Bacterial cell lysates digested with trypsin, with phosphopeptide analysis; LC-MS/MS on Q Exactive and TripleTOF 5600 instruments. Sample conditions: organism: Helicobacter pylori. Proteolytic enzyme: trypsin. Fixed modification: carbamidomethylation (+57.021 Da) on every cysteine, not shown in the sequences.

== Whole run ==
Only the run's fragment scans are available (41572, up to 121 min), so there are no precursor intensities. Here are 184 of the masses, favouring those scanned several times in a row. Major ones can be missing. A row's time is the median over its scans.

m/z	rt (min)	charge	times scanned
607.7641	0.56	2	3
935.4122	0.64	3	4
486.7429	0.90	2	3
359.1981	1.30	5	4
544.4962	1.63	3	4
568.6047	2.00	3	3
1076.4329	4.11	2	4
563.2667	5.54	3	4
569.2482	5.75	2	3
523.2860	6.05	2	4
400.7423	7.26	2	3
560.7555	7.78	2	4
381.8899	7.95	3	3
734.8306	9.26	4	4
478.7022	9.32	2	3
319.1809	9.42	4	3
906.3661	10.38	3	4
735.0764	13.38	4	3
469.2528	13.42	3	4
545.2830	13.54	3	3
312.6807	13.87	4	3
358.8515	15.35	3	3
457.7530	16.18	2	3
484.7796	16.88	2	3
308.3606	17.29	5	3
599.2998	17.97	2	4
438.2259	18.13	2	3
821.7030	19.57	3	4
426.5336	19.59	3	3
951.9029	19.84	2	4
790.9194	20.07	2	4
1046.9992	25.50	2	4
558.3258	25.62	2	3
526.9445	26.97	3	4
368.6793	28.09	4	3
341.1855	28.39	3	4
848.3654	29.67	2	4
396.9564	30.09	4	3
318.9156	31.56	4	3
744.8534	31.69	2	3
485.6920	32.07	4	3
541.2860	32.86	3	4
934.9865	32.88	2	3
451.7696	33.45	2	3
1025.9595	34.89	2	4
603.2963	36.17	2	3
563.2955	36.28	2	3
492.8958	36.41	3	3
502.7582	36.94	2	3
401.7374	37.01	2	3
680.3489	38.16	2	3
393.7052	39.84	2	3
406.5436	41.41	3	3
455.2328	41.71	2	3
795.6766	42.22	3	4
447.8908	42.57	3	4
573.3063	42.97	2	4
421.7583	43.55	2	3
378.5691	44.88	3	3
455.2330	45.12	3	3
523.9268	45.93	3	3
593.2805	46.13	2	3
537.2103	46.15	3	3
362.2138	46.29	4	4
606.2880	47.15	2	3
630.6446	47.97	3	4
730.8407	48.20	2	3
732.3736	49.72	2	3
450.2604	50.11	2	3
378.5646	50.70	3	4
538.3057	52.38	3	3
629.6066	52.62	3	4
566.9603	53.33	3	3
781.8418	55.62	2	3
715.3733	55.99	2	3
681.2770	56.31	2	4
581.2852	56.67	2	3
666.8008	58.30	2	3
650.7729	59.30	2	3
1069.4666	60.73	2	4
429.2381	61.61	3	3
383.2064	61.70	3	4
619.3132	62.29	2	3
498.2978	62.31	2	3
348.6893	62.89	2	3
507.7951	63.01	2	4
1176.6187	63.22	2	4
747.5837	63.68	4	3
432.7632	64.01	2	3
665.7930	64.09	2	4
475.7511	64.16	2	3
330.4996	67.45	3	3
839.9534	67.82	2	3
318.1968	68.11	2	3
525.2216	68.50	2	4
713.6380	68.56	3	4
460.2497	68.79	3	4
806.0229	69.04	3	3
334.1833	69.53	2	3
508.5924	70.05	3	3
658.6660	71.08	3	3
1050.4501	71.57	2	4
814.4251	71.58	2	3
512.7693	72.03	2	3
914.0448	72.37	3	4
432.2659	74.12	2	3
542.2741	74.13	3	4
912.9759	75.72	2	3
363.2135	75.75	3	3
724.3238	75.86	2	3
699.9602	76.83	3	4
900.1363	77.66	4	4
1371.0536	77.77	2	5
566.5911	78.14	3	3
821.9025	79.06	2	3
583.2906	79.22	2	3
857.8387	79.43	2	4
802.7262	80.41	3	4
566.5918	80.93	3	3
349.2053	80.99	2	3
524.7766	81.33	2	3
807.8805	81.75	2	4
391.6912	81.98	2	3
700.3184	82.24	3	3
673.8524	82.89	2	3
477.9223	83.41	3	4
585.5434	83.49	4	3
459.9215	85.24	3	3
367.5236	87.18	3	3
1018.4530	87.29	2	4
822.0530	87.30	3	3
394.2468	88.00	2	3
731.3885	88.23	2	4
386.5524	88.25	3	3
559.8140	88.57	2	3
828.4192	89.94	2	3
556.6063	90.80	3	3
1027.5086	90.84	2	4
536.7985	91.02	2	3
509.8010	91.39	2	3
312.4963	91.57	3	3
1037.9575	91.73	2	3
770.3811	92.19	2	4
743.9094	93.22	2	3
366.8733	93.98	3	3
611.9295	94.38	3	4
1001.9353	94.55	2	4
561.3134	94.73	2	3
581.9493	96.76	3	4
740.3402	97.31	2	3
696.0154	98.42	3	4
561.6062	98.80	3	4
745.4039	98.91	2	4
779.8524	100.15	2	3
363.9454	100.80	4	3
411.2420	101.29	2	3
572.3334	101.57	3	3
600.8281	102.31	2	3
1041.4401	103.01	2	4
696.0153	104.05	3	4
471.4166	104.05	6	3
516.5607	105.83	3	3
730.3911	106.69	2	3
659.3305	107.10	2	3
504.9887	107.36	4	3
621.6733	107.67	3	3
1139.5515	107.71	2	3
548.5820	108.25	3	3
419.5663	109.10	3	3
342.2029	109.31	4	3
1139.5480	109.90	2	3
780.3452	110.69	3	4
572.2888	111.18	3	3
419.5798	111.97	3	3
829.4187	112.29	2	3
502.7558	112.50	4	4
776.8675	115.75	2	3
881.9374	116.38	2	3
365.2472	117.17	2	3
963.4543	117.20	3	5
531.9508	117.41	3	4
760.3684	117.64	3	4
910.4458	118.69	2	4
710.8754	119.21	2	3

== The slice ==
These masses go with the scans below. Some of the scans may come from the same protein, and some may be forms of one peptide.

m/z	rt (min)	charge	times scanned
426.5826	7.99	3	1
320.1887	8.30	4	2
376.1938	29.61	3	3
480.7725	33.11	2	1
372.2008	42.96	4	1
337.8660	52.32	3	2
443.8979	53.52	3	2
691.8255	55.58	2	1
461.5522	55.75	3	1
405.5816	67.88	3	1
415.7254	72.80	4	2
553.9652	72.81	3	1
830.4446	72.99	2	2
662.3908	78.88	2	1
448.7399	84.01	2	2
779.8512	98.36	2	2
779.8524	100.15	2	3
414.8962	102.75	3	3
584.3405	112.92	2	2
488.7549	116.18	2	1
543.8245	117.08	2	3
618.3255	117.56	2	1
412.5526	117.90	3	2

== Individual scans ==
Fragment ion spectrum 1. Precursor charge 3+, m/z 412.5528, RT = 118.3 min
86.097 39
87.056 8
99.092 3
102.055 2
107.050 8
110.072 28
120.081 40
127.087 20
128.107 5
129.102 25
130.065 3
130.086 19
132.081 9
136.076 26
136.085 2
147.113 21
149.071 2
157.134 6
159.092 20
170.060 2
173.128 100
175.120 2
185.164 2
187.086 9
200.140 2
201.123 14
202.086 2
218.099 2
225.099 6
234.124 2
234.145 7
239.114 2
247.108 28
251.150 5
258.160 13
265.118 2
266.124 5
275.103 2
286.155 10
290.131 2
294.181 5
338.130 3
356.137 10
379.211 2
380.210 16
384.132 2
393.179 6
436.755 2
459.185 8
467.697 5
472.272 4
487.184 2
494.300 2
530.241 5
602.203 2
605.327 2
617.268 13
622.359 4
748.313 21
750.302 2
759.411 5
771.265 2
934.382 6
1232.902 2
Best match: EYALHQIFSK (secure)
Explained peaks: imm(L/I) at 86.097; a1 at 102.055; imm(H) at 110.072; imm(F) at 120.081; y1-H2O at 129.102; y1-NH3 at 130.086; imm(Y) at 136.076; y1 at 147.113; y2 at 234.145; a2 at 265.118; b2-H2O at 275.103; internal LHQ at 379.211; y6^2+ at 380.210; y7^2+ at 436.755; y8^2+ at 472.272; y4 at 494.300; y5-NH3 at 605.327; y5 at 622.359; y6 at 759.411
Probable second peptide in the scan: SLVWMSHMDK, charge 3, m/z 411.86; its peaks: b2 at 201.123; y3 at 393.179; y4 at 530.241; y5 at 617.268; y6 at 748.313

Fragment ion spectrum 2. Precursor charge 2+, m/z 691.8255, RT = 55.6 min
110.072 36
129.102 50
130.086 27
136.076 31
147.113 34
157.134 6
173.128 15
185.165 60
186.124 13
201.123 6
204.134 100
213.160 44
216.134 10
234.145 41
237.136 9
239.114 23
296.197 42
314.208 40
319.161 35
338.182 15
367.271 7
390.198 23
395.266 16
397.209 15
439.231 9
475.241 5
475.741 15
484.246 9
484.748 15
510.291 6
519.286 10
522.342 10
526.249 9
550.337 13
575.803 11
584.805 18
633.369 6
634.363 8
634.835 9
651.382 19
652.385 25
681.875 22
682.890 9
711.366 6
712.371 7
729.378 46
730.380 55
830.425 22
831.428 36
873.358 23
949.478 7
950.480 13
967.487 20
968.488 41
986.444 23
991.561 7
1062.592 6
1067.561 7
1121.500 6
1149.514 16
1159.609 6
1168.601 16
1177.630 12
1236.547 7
Best match: DDDERLEIYSK (secure)
Explained peaks: y1-H2O at 129.102; y1-NH3 at 130.086; imm(Y) at 136.076; y1 at 147.113; y2-H2O at 216.134; y2 at 234.145; y3 at 397.209; y4 at 510.291; y8^2+ at 519.286; b7 at 873.358; b8 at 986.444; b9 at 1149.514; b10 at 1236.547

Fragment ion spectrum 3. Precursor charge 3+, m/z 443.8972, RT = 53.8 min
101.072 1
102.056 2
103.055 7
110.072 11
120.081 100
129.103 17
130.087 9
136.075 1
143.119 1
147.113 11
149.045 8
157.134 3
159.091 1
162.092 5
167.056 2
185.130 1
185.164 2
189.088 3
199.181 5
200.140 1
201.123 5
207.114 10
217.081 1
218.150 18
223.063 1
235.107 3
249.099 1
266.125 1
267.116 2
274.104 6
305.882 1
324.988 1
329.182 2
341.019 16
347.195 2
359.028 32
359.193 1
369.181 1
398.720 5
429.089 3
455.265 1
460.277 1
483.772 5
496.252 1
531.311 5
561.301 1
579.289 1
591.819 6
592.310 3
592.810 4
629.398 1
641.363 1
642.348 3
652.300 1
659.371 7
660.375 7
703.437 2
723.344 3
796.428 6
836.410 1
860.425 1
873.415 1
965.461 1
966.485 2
Best match: FSEGLHQALEAK (secure)
Explained peaks: imm(Q) at 101.072; imm(E) at 102.056; imm(H) at 110.072; imm(F) at 120.081; y1-H2O at 129.103; y1-NH3 at 130.087; y1 at 147.113; internal AL-CO at 157.134; internal AL at 185.130; internal SE-CO at 189.088; y2-H2O at 200.140; y2-NH3 at 201.123; a2 at 207.114; internal SE at 217.081; y2 at 218.150; b2 at 235.107; internal HQ at 266.125; internal SEG at 274.104; y3-H2O at 329.182; y3 at 347.195; y7^2+ at 398.720; y8^2+ at 455.265; y4 at 460.277; y9^2+ at 483.772; y5 at 531.311; y11^2+ at 591.819; y6-H2O at 641.363; y6-NH3 at 642.348; y6 at 659.371; y7 at 796.428; b9-NH3 at 966.485

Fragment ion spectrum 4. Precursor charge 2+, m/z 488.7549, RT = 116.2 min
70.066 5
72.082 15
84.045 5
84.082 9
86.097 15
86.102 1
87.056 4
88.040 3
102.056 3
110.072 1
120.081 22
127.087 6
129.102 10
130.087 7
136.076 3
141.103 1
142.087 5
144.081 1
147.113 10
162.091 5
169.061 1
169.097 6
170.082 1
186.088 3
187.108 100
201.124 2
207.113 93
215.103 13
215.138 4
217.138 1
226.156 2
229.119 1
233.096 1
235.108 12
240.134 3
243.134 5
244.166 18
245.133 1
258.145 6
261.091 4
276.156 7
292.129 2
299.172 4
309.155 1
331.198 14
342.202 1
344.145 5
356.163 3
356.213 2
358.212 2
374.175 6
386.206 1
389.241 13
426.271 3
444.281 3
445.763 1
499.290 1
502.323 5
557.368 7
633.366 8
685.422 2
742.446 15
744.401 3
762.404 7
Best match: DVEMILEK (secure)
Explained peaks: imm(V) at 72.082; imm(E-H2O) at 84.045; imm(K-NH3) at 84.082; imm(L/I) at 86.097; a1 at 88.040; imm(E) at 102.056; y1-H2O at 129.102; y1-NH3 at 130.087; y1 at 147.113; a2 at 187.108; internal VE-CO at 201.124; b2 at 215.103; internal LE-CO at 215.138; internal MI-CO at 217.138; internal VE at 229.119; internal EM-CO at 233.096; internal LE at 243.134; internal MI at 245.133; y2-H2O at 258.145; internal EM at 261.091; y2 at 276.156; b3 at 344.145; internal EMI-H2O at 356.163; internal EMI at 374.175; y3 at 389.241; y4 at 502.323; y5 at 633.366; y6-H2O at 744.401; y6 at 762.404
Probable second peptide in the scan: SFGQLLSPK, charge 2, m/z 488.78; its peaks: b2 at 235.108; y2 at 244.166; b3 at 292.129; y3 at 331.198; y4 at 444.281; y5 at 557.368; y6 at 685.422; y7 at 742.446

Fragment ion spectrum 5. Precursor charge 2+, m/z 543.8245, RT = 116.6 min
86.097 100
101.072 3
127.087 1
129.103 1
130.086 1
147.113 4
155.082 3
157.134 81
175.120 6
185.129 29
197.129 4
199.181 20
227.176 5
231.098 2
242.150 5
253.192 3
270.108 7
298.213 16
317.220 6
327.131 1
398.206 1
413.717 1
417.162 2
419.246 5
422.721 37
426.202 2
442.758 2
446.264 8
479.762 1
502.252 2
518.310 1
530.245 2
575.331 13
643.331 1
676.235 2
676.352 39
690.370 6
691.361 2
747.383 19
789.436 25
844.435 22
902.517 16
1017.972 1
Best match: AILITEEGIK (secure)
Explained peaks: imm(L/I) at 86.097; y1-H2O at 129.103; y1-NH3 at 130.086; y1 at 147.113; a2 at 157.134; b2 at 185.129; internal IL-CO at 199.181; internal IL at 227.176; internal TE at 231.098; b3 at 298.213; y3 at 317.220; internal TEEG at 417.162; y8-H2O^2+ at 442.758; y4 at 446.264; y6 at 676.352; y7 at 789.436; y8 at 902.517
Probable second peptide in the scan: GALPGDGVLMR, charge 2, m/z 543.29; its peaks: y1 at 175.120; b3 at 242.150; y3 at 419.246; y4 at 518.310; y5 at 575.331; y7 at 747.383; y8 at 844.435

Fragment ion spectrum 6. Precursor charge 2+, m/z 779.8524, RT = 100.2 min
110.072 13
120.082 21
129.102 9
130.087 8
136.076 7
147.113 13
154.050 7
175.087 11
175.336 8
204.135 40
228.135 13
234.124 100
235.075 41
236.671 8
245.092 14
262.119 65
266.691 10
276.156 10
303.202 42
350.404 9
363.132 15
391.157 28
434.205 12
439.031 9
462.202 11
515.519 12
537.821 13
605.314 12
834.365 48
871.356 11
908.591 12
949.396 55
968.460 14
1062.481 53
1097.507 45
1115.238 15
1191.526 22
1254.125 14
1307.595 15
Best match: SM(+15.99)QVETDFTIDEK (secure)
Explained peaks: imm(F) at 120.082; y1-H2O at 129.102; y1-NH3 at 130.087; y1 at 147.113; b2 at 235.075; y2 at 276.156; b3 at 363.132; y7^2+ at 434.205; b4 at 462.202; y5 at 605.314; y8 at 968.460; y9 at 1097.507; y11-NH3 at 1307.595

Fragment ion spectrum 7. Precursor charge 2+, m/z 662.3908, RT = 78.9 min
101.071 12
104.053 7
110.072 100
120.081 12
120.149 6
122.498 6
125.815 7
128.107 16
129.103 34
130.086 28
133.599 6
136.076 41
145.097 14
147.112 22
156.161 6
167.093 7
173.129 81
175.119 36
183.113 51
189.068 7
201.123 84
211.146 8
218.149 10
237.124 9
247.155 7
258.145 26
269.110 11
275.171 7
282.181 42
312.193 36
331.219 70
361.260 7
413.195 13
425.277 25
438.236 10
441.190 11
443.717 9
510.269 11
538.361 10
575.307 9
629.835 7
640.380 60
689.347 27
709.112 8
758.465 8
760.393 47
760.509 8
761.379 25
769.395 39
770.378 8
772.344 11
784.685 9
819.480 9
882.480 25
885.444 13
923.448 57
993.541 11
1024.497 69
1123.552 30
Best match: TPLIISGPVDRR (probable)
Explained peaks: y1 at 175.119; b3 at 312.193; y2 at 331.219; b4 at 425.277; b5 at 538.361; y7-NH3 at 769.395; y8-NH3 at 882.480

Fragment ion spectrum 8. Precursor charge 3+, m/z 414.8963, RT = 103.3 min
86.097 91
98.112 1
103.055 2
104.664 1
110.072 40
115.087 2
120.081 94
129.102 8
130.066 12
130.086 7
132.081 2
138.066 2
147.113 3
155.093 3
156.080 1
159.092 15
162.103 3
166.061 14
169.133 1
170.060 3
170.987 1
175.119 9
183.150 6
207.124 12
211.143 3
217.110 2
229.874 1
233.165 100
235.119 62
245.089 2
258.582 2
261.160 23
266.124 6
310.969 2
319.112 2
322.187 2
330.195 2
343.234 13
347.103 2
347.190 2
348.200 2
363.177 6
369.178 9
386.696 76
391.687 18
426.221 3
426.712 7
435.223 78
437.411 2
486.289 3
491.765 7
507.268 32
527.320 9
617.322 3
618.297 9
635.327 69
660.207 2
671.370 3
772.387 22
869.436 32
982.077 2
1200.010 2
Best match: LFIPHQANFR (secure)
Explained peaks: imm(L/I) at 86.097; imm(H) at 110.072; imm(F) at 120.081; y1 at 175.119; internal IP-CO at 183.150; internal PH-CO at 207.124; internal IP at 211.143; a2 at 233.165; internal PH at 235.119; b2 at 261.160; internal HQ at 266.124; y2 at 322.187; internal PHQ at 363.177; y6^2+ at 386.696; y7-NH3^2+ at 426.712; y7^2+ at 435.223; y8^2+ at 491.765; y4 at 507.268; y5-NH3 at 618.297; y5 at 635.327; y6 at 772.387; y7 at 869.436

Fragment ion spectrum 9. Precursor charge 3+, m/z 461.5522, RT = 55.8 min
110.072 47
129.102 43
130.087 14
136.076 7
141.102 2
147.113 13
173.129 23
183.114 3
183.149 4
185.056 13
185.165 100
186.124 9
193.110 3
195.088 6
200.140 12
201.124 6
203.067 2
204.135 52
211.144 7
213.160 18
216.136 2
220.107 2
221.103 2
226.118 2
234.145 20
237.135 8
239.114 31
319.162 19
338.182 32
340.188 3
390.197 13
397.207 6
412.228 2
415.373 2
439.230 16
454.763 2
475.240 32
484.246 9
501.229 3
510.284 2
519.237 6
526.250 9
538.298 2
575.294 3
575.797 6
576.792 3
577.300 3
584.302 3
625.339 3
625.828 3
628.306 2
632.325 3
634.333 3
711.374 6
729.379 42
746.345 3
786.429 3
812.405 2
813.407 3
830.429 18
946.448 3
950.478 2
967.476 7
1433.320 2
Same neutral mass as scan 2, at another charge and at about the same time. The peaks in common include that scan's y1, y2, y3 and y4.
Best match: DDDERLEIYSK (probable)
Explained peaks: y1-H2O at 129.102; y1-NH3 at 130.087; imm(Y) at 136.076; y1 at 147.113; a2 at 203.067; y2-H2O at 216.136; y2 at 234.145; y3 at 397.207; y7^2+ at 454.763; y4 at 510.284; y9^2+ at 576.792

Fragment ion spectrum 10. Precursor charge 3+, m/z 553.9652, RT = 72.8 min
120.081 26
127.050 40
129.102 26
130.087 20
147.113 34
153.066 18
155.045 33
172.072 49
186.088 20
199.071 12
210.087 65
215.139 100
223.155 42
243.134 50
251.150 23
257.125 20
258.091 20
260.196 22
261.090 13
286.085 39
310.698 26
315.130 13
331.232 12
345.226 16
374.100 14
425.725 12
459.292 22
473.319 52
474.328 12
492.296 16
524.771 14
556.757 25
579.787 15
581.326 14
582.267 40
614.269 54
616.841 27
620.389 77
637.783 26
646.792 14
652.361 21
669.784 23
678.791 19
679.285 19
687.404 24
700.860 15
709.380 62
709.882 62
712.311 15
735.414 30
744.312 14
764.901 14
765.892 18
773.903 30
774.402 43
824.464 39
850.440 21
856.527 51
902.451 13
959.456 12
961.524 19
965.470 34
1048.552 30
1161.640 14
Best match: IENAALSHHLDQALK (secure)
Explained peaks: y1-H2O at 129.102; y1-NH3 at 130.087; y1 at 147.113; a2 at 215.139; b2 at 243.134; internal NAA at 257.125; y2 at 260.196; internal ENA at 315.130; y3 at 331.232; y4 at 459.292; y10^2+ at 581.326; y11^2+ at 616.841; y12^2+ at 652.361; y6 at 687.404; y13^2+ at 709.380; y13^2+ iso1 at 709.882; y14-H2O^2+ at 764.901; y14^2+ at 773.903; y14^2+ iso1 at 774.402; y7 at 824.464; y8 at 961.524; y9 at 1048.552; y10 at 1161.640

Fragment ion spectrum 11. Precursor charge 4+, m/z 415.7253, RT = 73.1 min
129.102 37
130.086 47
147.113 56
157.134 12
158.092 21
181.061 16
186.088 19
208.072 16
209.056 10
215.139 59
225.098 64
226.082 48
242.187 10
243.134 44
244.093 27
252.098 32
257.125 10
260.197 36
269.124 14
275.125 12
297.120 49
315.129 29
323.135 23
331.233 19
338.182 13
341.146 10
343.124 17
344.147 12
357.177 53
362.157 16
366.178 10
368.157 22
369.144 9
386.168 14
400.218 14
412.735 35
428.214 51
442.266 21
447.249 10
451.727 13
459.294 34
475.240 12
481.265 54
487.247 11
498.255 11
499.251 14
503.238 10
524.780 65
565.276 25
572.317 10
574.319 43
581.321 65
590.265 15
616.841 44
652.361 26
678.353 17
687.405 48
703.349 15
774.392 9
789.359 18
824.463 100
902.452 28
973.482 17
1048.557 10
Same neutral mass as scan 10, in a different charge state and at about the same time. The peaks in common include that scan's y3, y4, y6, y7, y9, y10^2+, y11^2+ and y12^2+.
Best match: IENAALSHHLDQALK (secure)
Explained peaks: y1-H2O at 129.102; y1-NH3 at 130.086; y1 at 147.113; internal NA-CO at 158.092; internal NA at 186.088; a2 at 215.139; internal SH at 225.098; internal EN-H2O at 226.082; y2-H2O at 242.187; b2 at 243.134; internal EN at 244.093; internal NAA at 257.125; y2 at 260.197; internal HH at 275.125; internal ENA-H2O at 297.120; internal ENA at 315.129; y3 at 331.233; internal LSH at 338.182; internal SHH-H2O at 344.147; b3 at 357.177; internal SHH at 362.157; internal HLD at 366.178; internal ENAA at 386.168; a4 at 400.218; y7^2+ at 412.735; b4 at 428.214; y4-NH3 at 442.266; y4 at 459.294; internal LSHH at 475.240; y8^2+ at 481.265; b9^2+ at 487.247; b5 at 499.251; internal HHLD at 503.238; y9^2+ at 524.780; y10-H2O^2+ at 572.317; y5 at 574.319; y10^2+ at 581.321; y11^2+ at 616.841; y12^2+ at 652.361; y6 at 687.405; y7 at 824.463; b9 at 973.482; y9 at 1048.557

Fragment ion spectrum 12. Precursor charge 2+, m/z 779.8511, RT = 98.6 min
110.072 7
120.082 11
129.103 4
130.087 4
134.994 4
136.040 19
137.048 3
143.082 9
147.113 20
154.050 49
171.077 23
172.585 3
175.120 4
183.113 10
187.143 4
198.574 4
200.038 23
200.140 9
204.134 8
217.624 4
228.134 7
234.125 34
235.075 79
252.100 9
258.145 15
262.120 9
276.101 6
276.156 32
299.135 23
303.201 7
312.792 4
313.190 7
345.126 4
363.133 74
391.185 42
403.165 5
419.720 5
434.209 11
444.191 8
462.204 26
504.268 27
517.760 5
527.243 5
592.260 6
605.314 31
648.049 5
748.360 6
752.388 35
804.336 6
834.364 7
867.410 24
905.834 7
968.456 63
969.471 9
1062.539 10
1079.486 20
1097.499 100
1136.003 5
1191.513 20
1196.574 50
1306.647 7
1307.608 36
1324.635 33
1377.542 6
Same precursor as scan 6, but 2 min earlier. The peaks in common include scan 6's b3, b4, y1, y2, y5, y7^2+, y8 and y9.
Best match: SM(+15.99)QVETDFTIDEK (secure)
Explained peaks: imm(F) at 120.082; y1-H2O at 129.103; y1-NH3 at 130.087; y1 at 147.113; b2-CH4SO at 171.077; internal QV-CO at 200.140; internal QV at 228.134; b2 at 235.075; y2-H2O at 258.145; internal M(+15.99)Q at 276.101; y2 at 276.156; b3-CH4SO at 299.135; b3-H2O at 345.126; b3 at 363.133; y3 at 391.185; y7^2+ at 434.209; b4-H2O at 444.191; b4 at 462.204; y4 at 504.268; b5-CH4SO at 527.243; y5 at 605.314; y6 at 752.388; y7 at 867.410; y8 at 968.456; y9-H2O at 1079.486; y9 at 1097.499; y10 at 1196.574; y11-NH3 at 1307.608; y11 at 1324.635

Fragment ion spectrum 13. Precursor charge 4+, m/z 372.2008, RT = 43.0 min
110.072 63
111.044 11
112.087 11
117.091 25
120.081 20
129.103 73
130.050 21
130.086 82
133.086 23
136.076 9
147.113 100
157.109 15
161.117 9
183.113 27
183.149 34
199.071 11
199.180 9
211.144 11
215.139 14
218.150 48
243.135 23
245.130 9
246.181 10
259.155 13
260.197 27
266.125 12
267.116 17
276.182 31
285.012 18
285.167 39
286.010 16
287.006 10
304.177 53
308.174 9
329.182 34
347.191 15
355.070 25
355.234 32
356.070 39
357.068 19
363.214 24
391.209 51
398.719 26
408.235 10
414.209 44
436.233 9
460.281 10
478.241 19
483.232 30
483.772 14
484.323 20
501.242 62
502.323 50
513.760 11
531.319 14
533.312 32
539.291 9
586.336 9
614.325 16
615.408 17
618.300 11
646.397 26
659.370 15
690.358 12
Compared with scan 3, this peptide measures about 156.10 Da heavier. Recurring here: scan 3's y1, y2, y3, y4, y5, y6, y7^2+ and y9^2+. Moved by the same mass: that scan's b2 to 391.209 (b3 here).
Best match: RFSEGLHQALEAK (secure)
Explained peaks: imm(H) at 110.072; imm(R-NH3) at 112.087; imm(F) at 120.081; y1-H2O at 129.103; y1-NH3 at 130.086; y1 at 147.113; internal LE-CO at 215.139; y2 at 218.150; internal LE at 243.135; internal HQ at 266.125; a2 at 276.182; b2 at 304.177; internal GLH at 308.174; y3-H2O at 329.182; y3 at 347.191; a3 at 363.214; b3 at 391.209; y7^2+ at 398.719; b7^2+ at 414.209; internal GLHQ at 436.233; y4 at 460.281; b8^2+ at 478.241; y9^2+ at 483.772; b9^2+ at 513.760; y5 at 531.319; y10-H2O^2+ at 539.291; y6 at 659.370; b6 at 690.358

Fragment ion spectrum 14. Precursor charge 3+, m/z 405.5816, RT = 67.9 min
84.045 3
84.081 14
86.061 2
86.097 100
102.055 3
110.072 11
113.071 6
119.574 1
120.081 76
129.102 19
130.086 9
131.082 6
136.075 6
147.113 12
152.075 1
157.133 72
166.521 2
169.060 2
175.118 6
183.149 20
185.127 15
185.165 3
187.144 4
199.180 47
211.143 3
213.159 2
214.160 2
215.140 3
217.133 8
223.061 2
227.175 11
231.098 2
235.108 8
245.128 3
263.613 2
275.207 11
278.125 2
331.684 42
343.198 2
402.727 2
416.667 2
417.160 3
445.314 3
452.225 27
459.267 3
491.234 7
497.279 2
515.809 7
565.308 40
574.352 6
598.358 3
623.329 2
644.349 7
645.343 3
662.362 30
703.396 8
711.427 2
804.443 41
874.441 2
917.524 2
Against scan 5, this peptide measures about 128.09 Da heavier. Recurring here: scan 5's b2 and y1. Shifted by that mass: that scan's y3 to 445.314 (y4 here), y4 to 574.352 (y5 here), y6 to 804.443 (y7 here), y7 to 917.524 (y8 here).
Best match: AILITEEGIKK (secure)
Explained peaks: imm(E-H2O) at 84.045; imm(K-NH3) at 84.081; imm(L/I) at 86.097; imm(E) at 102.055; y1-H2O at 129.102; y1-NH3 at 130.086; y1 at 147.113; a2 at 157.133; b2 at 185.127; y2 at 275.207; y6-H2O^2+ at 343.198; y7^2+ at 402.727; internal TEEG at 417.160; y4 at 445.314; y8^2+ at 459.267; y9^2+ at 515.809; y5 at 574.352; y6 at 703.396; y7 at 804.443; y8 at 917.524

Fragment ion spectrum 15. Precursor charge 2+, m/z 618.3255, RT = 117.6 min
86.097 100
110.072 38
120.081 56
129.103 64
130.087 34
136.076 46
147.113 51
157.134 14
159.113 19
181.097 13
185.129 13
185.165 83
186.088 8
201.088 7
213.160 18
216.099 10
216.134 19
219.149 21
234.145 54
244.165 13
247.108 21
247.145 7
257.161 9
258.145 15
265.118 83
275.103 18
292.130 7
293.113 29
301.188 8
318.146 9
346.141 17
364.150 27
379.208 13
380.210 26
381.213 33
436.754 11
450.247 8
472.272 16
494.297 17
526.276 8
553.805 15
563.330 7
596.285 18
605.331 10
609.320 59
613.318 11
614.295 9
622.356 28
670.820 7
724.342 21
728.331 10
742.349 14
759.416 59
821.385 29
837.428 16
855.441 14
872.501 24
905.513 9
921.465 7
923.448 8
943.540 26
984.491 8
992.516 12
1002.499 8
Same neutral mass as scan 1, in a different charge state. Shared peaks include scan 1's y1, y2, y4, y5, y6, y6^2+, y7^2+ and y8^2+.
Best match: EYALHQIFSK (secure)
Explained peaks: imm(L/I) at 86.097; imm(H) at 110.072; imm(F) at 120.081; y1-H2O at 129.103; y1-NH3 at 130.087; imm(Y) at 136.076; y1 at 147.113; internal AL-CO at 157.134; internal AL at 185.129; y2-H2O at 216.134; y2 at 234.145; a2 at 265.118; b2-H2O at 275.103; b2 at 293.113; b3-H2O at 346.141; b3 at 364.150; internal LHQ at 379.208; y6^2+ at 380.210; y3 at 381.213; y7^2+ at 436.754; internal ALHQ at 450.247; y8^2+ at 472.272; y4 at 494.297; internal HQIF at 526.276; y9^2+ at 553.805; b5-H2O at 596.285; y5-NH3 at 605.331; p-H2O^2+ at 609.320; b5 at 614.295; y5 at 622.356; b6-H2O at 724.342; b6 at 742.349; y6 at 759.416; b7-H2O at 837.428; b7 at 855.441; y7 at 872.501; y8 at 943.540; b8-H2O at 984.491; b8 at 1002.499

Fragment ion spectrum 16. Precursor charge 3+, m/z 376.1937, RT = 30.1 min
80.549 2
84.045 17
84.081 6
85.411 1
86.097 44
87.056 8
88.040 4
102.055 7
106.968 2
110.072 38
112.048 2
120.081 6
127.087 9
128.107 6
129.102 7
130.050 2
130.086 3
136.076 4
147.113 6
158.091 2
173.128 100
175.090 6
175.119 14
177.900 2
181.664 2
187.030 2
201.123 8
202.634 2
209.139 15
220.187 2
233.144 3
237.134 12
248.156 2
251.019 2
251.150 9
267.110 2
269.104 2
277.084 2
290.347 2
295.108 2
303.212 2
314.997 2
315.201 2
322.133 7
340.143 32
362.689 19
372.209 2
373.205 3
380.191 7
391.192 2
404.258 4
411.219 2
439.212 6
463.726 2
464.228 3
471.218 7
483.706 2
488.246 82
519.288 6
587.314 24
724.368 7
Best match: SIAMHVPSER (secure)
Explained peaks: imm(E-H2O) at 84.045; imm(L/I) at 86.097; imm(E) at 102.055; imm(H) at 110.072; y1-NH3 at 158.091; a2 at 173.128; y1 at 175.119; b2 at 201.123; internal HV-CO at 209.139; internal HV at 237.134; internal MH at 269.104; internal AMH at 340.143; y6^2+ at 362.689; y3 at 391.192; internal AMHV at 439.212; y8^2+ at 463.726; y4-NH3 at 471.218; y4 at 488.246; y5 at 587.314; y6 at 724.368

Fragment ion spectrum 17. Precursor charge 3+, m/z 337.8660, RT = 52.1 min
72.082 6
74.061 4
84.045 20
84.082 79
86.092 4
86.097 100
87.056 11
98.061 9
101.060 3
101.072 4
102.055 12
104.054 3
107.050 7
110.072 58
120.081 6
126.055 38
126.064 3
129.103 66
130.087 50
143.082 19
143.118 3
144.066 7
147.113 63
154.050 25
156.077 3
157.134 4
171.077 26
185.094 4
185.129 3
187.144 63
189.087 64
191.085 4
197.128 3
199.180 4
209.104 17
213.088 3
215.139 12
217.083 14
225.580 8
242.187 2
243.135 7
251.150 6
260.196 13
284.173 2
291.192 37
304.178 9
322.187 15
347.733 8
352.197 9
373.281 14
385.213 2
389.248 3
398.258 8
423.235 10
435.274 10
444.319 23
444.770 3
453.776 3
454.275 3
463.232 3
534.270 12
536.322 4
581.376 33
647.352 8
Best match: SETLHALLK (secure)
Explained peaks: y1^2+ at 74.061; imm(E-H2O) at 84.045; imm(K-NH3) at 84.082; imm(L/I) at 86.097; imm(E) at 102.055; imm(H) at 110.072; y1-H2O at 129.103; y1-NH3 at 130.087; y1 at 147.113; internal AL-CO at 157.134; internal AL at 185.129; y3^2+ at 187.144; a2 at 189.087; internal TL-H2O at 197.128; internal HA at 209.104; internal TL at 215.139; b2 at 217.083; y2-H2O at 242.187; internal LH at 251.150; y2 at 260.196; y5^2+ at 291.192; internal LHA at 322.187; y6^2+ at 347.733; internal TLH at 352.197; y3 at 373.281; y7-H2O^2+ at 389.248; y7^2+ at 398.258; internal TLHA at 423.235; internal LHAL at 435.274; y4 at 444.319; y8-H2O^2+ at 453.776; y8-H2O^2+ iso1 at 454.275; y5 at 581.376

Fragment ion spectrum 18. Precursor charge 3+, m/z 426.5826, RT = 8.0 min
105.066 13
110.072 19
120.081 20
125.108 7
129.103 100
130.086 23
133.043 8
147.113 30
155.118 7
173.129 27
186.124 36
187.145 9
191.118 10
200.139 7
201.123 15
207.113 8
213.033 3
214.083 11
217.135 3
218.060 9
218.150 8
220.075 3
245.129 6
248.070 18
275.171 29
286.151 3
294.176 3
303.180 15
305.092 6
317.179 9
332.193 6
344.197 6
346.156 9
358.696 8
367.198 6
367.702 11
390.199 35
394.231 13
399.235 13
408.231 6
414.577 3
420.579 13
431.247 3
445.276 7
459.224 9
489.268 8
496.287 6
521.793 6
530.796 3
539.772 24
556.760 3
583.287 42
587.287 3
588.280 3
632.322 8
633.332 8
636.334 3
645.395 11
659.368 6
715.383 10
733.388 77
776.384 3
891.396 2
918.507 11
Best match: ERIPHTVLNAK (secure)
Explained peaks: imm(H) at 110.072; y1-H2O at 129.103; y1-NH3 at 130.086; y1 at 147.113; b3-H2O^2+ at 191.118; y2-H2O at 200.139; y2-NH3 at 201.123; y2 at 218.150; b2 at 286.151; b5^2+ at 317.179; y3 at 332.193; b6-H2O^2+ at 358.696; b6^2+ at 367.702; b3 at 399.235; b7-H2O^2+ at 408.231; p-H2O^3+ at 420.579; y8-H2O^2+ at 431.247; y4 at 445.276; b4 at 496.287; b9-H2O^2+ at 521.793; b9^2+ at 530.796; y6 at 645.395

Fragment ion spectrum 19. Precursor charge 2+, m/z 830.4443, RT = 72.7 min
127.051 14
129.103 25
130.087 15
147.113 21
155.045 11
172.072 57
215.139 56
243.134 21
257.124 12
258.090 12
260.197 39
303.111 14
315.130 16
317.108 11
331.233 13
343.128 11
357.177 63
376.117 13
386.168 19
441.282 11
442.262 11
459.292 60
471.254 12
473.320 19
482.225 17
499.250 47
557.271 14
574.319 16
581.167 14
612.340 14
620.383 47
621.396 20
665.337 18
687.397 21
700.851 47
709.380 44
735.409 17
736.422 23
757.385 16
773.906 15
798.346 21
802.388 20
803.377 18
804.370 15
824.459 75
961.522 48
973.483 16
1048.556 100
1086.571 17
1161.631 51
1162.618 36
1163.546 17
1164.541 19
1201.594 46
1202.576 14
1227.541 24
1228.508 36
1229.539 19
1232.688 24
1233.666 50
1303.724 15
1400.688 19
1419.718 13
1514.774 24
Same neutral mass as scan 10, in a different charge state and at about the same time. The peaks in common include scan 10's y4, y6, y7, y8, y9, y10, y13^2+ and y14^2+.
Best match: IENAALSHHLDQALK (secure)
Explained peaks: y1-H2O at 129.103; y1-NH3 at 130.087; y1 at 147.113; a2 at 215.139; b2 at 243.134; internal NAA at 257.124; y2 at 260.197; internal ENA at 315.130; y3 at 331.233; b3 at 357.177; internal ENAA at 386.168; y4-H2O at 441.282; y4-NH3 at 442.262; y4 at 459.292; a5 at 471.254; b5-NH3 at 482.225; b5 at 499.250; y5 at 574.319; b6 at 612.340; b12^2+ at 665.337; y6 at 687.397; b13^2+ at 700.851; y13^2+ at 709.380; b14^2+ at 757.385; y14^2+ at 773.906; y7 at 824.459; y8 at 961.522; b9 at 973.483; y9 at 1048.556; b10 at 1086.571; y10 at 1161.631; b11 at 1201.594; y11 at 1232.688; y12 at 1303.724; b13 at 1400.688

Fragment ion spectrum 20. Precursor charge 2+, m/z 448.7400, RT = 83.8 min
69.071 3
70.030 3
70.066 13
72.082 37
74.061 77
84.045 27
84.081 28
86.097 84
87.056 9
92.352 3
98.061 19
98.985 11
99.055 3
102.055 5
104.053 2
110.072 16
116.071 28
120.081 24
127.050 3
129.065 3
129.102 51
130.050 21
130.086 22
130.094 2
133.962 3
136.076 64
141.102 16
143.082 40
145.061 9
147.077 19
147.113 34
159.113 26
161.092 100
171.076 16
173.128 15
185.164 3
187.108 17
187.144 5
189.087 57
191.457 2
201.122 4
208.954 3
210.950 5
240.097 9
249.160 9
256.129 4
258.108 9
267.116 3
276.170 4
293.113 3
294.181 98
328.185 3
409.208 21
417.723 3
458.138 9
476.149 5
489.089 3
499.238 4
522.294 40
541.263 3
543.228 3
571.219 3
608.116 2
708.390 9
Best match: TSSVLDFK (secure)
Explained peaks: imm(V) at 72.082; a1 at 74.061; imm(K-NH3) at 84.081; imm(L/I) at 86.097; imm(F) at 120.081; y1-H2O at 129.102; y1-NH3 at 130.086; y1 at 147.113; internal SV-CO at 159.113; a2 at 161.092; b2-H2O at 171.076; internal SV at 187.108; b2 at 189.087; b3-H2O at 258.108; y2-H2O at 276.170; y2 at 294.181; internal VLD at 328.185; y3 at 409.208; y4 at 522.294; y6 at 708.390

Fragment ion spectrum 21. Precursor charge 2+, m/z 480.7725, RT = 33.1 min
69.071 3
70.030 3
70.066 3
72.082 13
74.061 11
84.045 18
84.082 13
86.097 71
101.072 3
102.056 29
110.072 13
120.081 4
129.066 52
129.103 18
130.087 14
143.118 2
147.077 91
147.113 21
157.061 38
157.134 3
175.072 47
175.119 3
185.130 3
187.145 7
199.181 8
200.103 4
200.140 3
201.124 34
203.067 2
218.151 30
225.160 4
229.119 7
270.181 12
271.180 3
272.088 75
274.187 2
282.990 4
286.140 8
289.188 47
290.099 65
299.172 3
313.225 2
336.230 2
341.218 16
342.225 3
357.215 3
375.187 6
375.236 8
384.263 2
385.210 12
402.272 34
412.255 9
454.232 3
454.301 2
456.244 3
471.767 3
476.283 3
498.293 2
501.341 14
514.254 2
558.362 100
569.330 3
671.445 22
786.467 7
Best match: SSDLGVIAAK (secure)
Explained peaks: imm(V) at 72.082; imm(K-NH3) at 84.082; imm(L/I) at 86.097; y1-H2O at 129.103; y1-NH3 at 130.087; a2 at 147.077; y1 at 147.113; b2-H2O at 157.061; internal IA-CO at 157.134; b2 at 175.072; internal IA at 185.130; y2-H2O at 200.140; y2-NH3 at 201.124; internal SD at 203.067; y2 at 218.151; internal DL at 229.119; internal LGV at 270.181; b3-H2O at 272.088; internal DLG at 286.140; y3 at 289.188; b3 at 290.099; y7^2+ at 336.230; internal GVIA at 341.218; y4-H2O at 384.263; internal DLGV at 385.210; y4 at 402.272; p-H2O^2+ at 471.767; y5 at 501.341; y6 at 558.362; y7 at 671.445; y8 at 786.467

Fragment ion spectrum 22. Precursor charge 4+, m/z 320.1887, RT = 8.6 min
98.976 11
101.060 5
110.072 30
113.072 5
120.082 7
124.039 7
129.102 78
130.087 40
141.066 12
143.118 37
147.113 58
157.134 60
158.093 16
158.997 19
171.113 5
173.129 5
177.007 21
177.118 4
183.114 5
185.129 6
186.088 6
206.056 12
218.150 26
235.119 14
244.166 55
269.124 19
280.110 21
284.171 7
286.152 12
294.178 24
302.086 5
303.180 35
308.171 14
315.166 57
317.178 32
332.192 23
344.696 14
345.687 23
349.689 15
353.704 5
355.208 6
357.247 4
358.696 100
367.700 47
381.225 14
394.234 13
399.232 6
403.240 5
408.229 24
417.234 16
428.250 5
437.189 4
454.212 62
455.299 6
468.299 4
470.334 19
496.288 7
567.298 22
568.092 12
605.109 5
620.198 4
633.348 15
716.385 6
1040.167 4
The same neutral mass as scan 18, in a different charge state. Shared peaks include that scan's b2, b3, b4, b5^2+, b6^2+, y1, y2 and y3.
Best match: ERIPHTVLNAK (secure)
Explained peaks: imm(H) at 110.072; y1-H2O at 129.102; y1-NH3 at 130.087; y1 at 147.113; internal NA-CO at 158.093; internal NA at 186.088; y2 at 218.150; internal PH at 235.119; b2-NH3 at 269.124; b2 at 286.152; b5-H2O^2+ at 308.171; y3-NH3 at 315.166; b5^2+ at 317.178; y3 at 332.192; b6-H2O^2+ at 358.696; b6^2+ at 367.700; b3-H2O at 381.225; b3 at 399.232; b7-H2O^2+ at 408.229; b7^2+ at 417.234; y4-NH3 at 428.250; b4 at 496.288; b5 at 633.348; b6-H2O at 716.385

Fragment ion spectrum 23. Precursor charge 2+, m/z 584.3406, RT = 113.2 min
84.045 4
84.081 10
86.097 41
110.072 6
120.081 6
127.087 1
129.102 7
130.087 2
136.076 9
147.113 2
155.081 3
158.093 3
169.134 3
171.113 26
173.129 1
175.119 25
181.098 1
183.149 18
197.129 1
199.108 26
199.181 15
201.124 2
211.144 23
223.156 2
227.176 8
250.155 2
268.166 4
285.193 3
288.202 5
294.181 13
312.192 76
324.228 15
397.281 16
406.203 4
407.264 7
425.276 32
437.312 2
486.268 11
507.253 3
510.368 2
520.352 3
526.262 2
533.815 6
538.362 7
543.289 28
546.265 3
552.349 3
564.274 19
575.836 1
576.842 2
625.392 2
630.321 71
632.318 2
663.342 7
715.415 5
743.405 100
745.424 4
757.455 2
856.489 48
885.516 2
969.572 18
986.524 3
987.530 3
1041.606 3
Relative to scan 7, this peptide measures about 156.10 Da lighter. Shared peaks include that scan's b3, b4, b5 and y1.
Best match: TPLIISGPVDR (secure)
Explained peaks: imm(L/I) at 86.097; internal GP-CO at 127.087; internal GP at 155.081; y1-NH3 at 158.093; internal PV-CO at 169.134; a2 at 171.113; internal IS-CO at 173.129; y1 at 175.119; b2-H2O at 181.098; internal PL-CO at 183.149; internal PV at 197.129; b2 at 199.108; internal LI-CO at 199.181; internal IS at 201.124; internal PL at 211.144; internal LI at 227.176; b3-H2O at 294.181; b3 at 312.192; internal PLI at 324.228; a4 at 397.281; b4-H2O at 407.264; b4 at 425.276; internal PLII at 437.312; y4 at 486.268; a5 at 510.368; b5-H2O at 520.352; y5-NH3 at 526.262; y10^2+ at 533.815; b5 at 538.362; y5 at 543.289; b6 at 625.392; y6 at 630.321; y7 at 743.405; y8 at 856.489; y9 at 969.572

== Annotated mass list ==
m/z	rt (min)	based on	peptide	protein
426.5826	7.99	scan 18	ERIPHTVLNAK	secA
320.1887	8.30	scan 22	ERIPHTVLNAK	secA
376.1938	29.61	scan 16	SIAMHVPSER	fabH
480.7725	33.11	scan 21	SSDLGVIAAK	fabH
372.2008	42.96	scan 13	RFSEGLHQALEAK	secA
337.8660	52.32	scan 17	SETLHALLK	secA
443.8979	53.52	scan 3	FSEGLHQALEAK	secA
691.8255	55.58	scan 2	DDDERLEIYSK	secA
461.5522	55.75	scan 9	DDDERLEIYSK	secA
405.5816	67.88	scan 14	AILITEEGIKK	secA
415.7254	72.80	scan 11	IENAALSHHLDQALK	secA
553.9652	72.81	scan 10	IENAALSHHLDQALK	secA
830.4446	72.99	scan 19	IENAALSHHLDQALK	secA
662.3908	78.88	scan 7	TPLIISGPVDRR	secA
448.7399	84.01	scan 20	TSSVLDFK	fabH
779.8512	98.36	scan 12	SM(+15.99)QVETDFTIDEK	a variant or close relative of secA
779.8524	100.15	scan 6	SM(+15.99)QVETDFTIDEK	a variant or close relative of secA
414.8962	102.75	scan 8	LFIPHQANFR	fabH
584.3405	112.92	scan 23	TPLIISGPVDR	secA
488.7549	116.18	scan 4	DVEMILEK	fabH
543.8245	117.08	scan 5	AILITEEGIK	secA
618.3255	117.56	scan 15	EYALHQIFSK	a variant or close relative of secA
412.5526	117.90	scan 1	EYALHQIFSK	a variant or close relative of secA

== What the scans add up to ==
- Scans 1, 2, 3, 5, 6, 7, 9, 10, 11, 12, 13, 14, 15, 17, 18, 19, 22 and 23: 12 peptides of Protein translocase subunit SecA (secA, O25475) or of its close relatives.
- Scans 4, 8, 16, 20 and 21: 5 peptides of Beta-ketoacyl-[acyl-carrier-protein] synthase III (fabH, O24994). These scans cover residues 9-18, 53-62, 145-152, 234-241 and 251-260 of its 331 residues.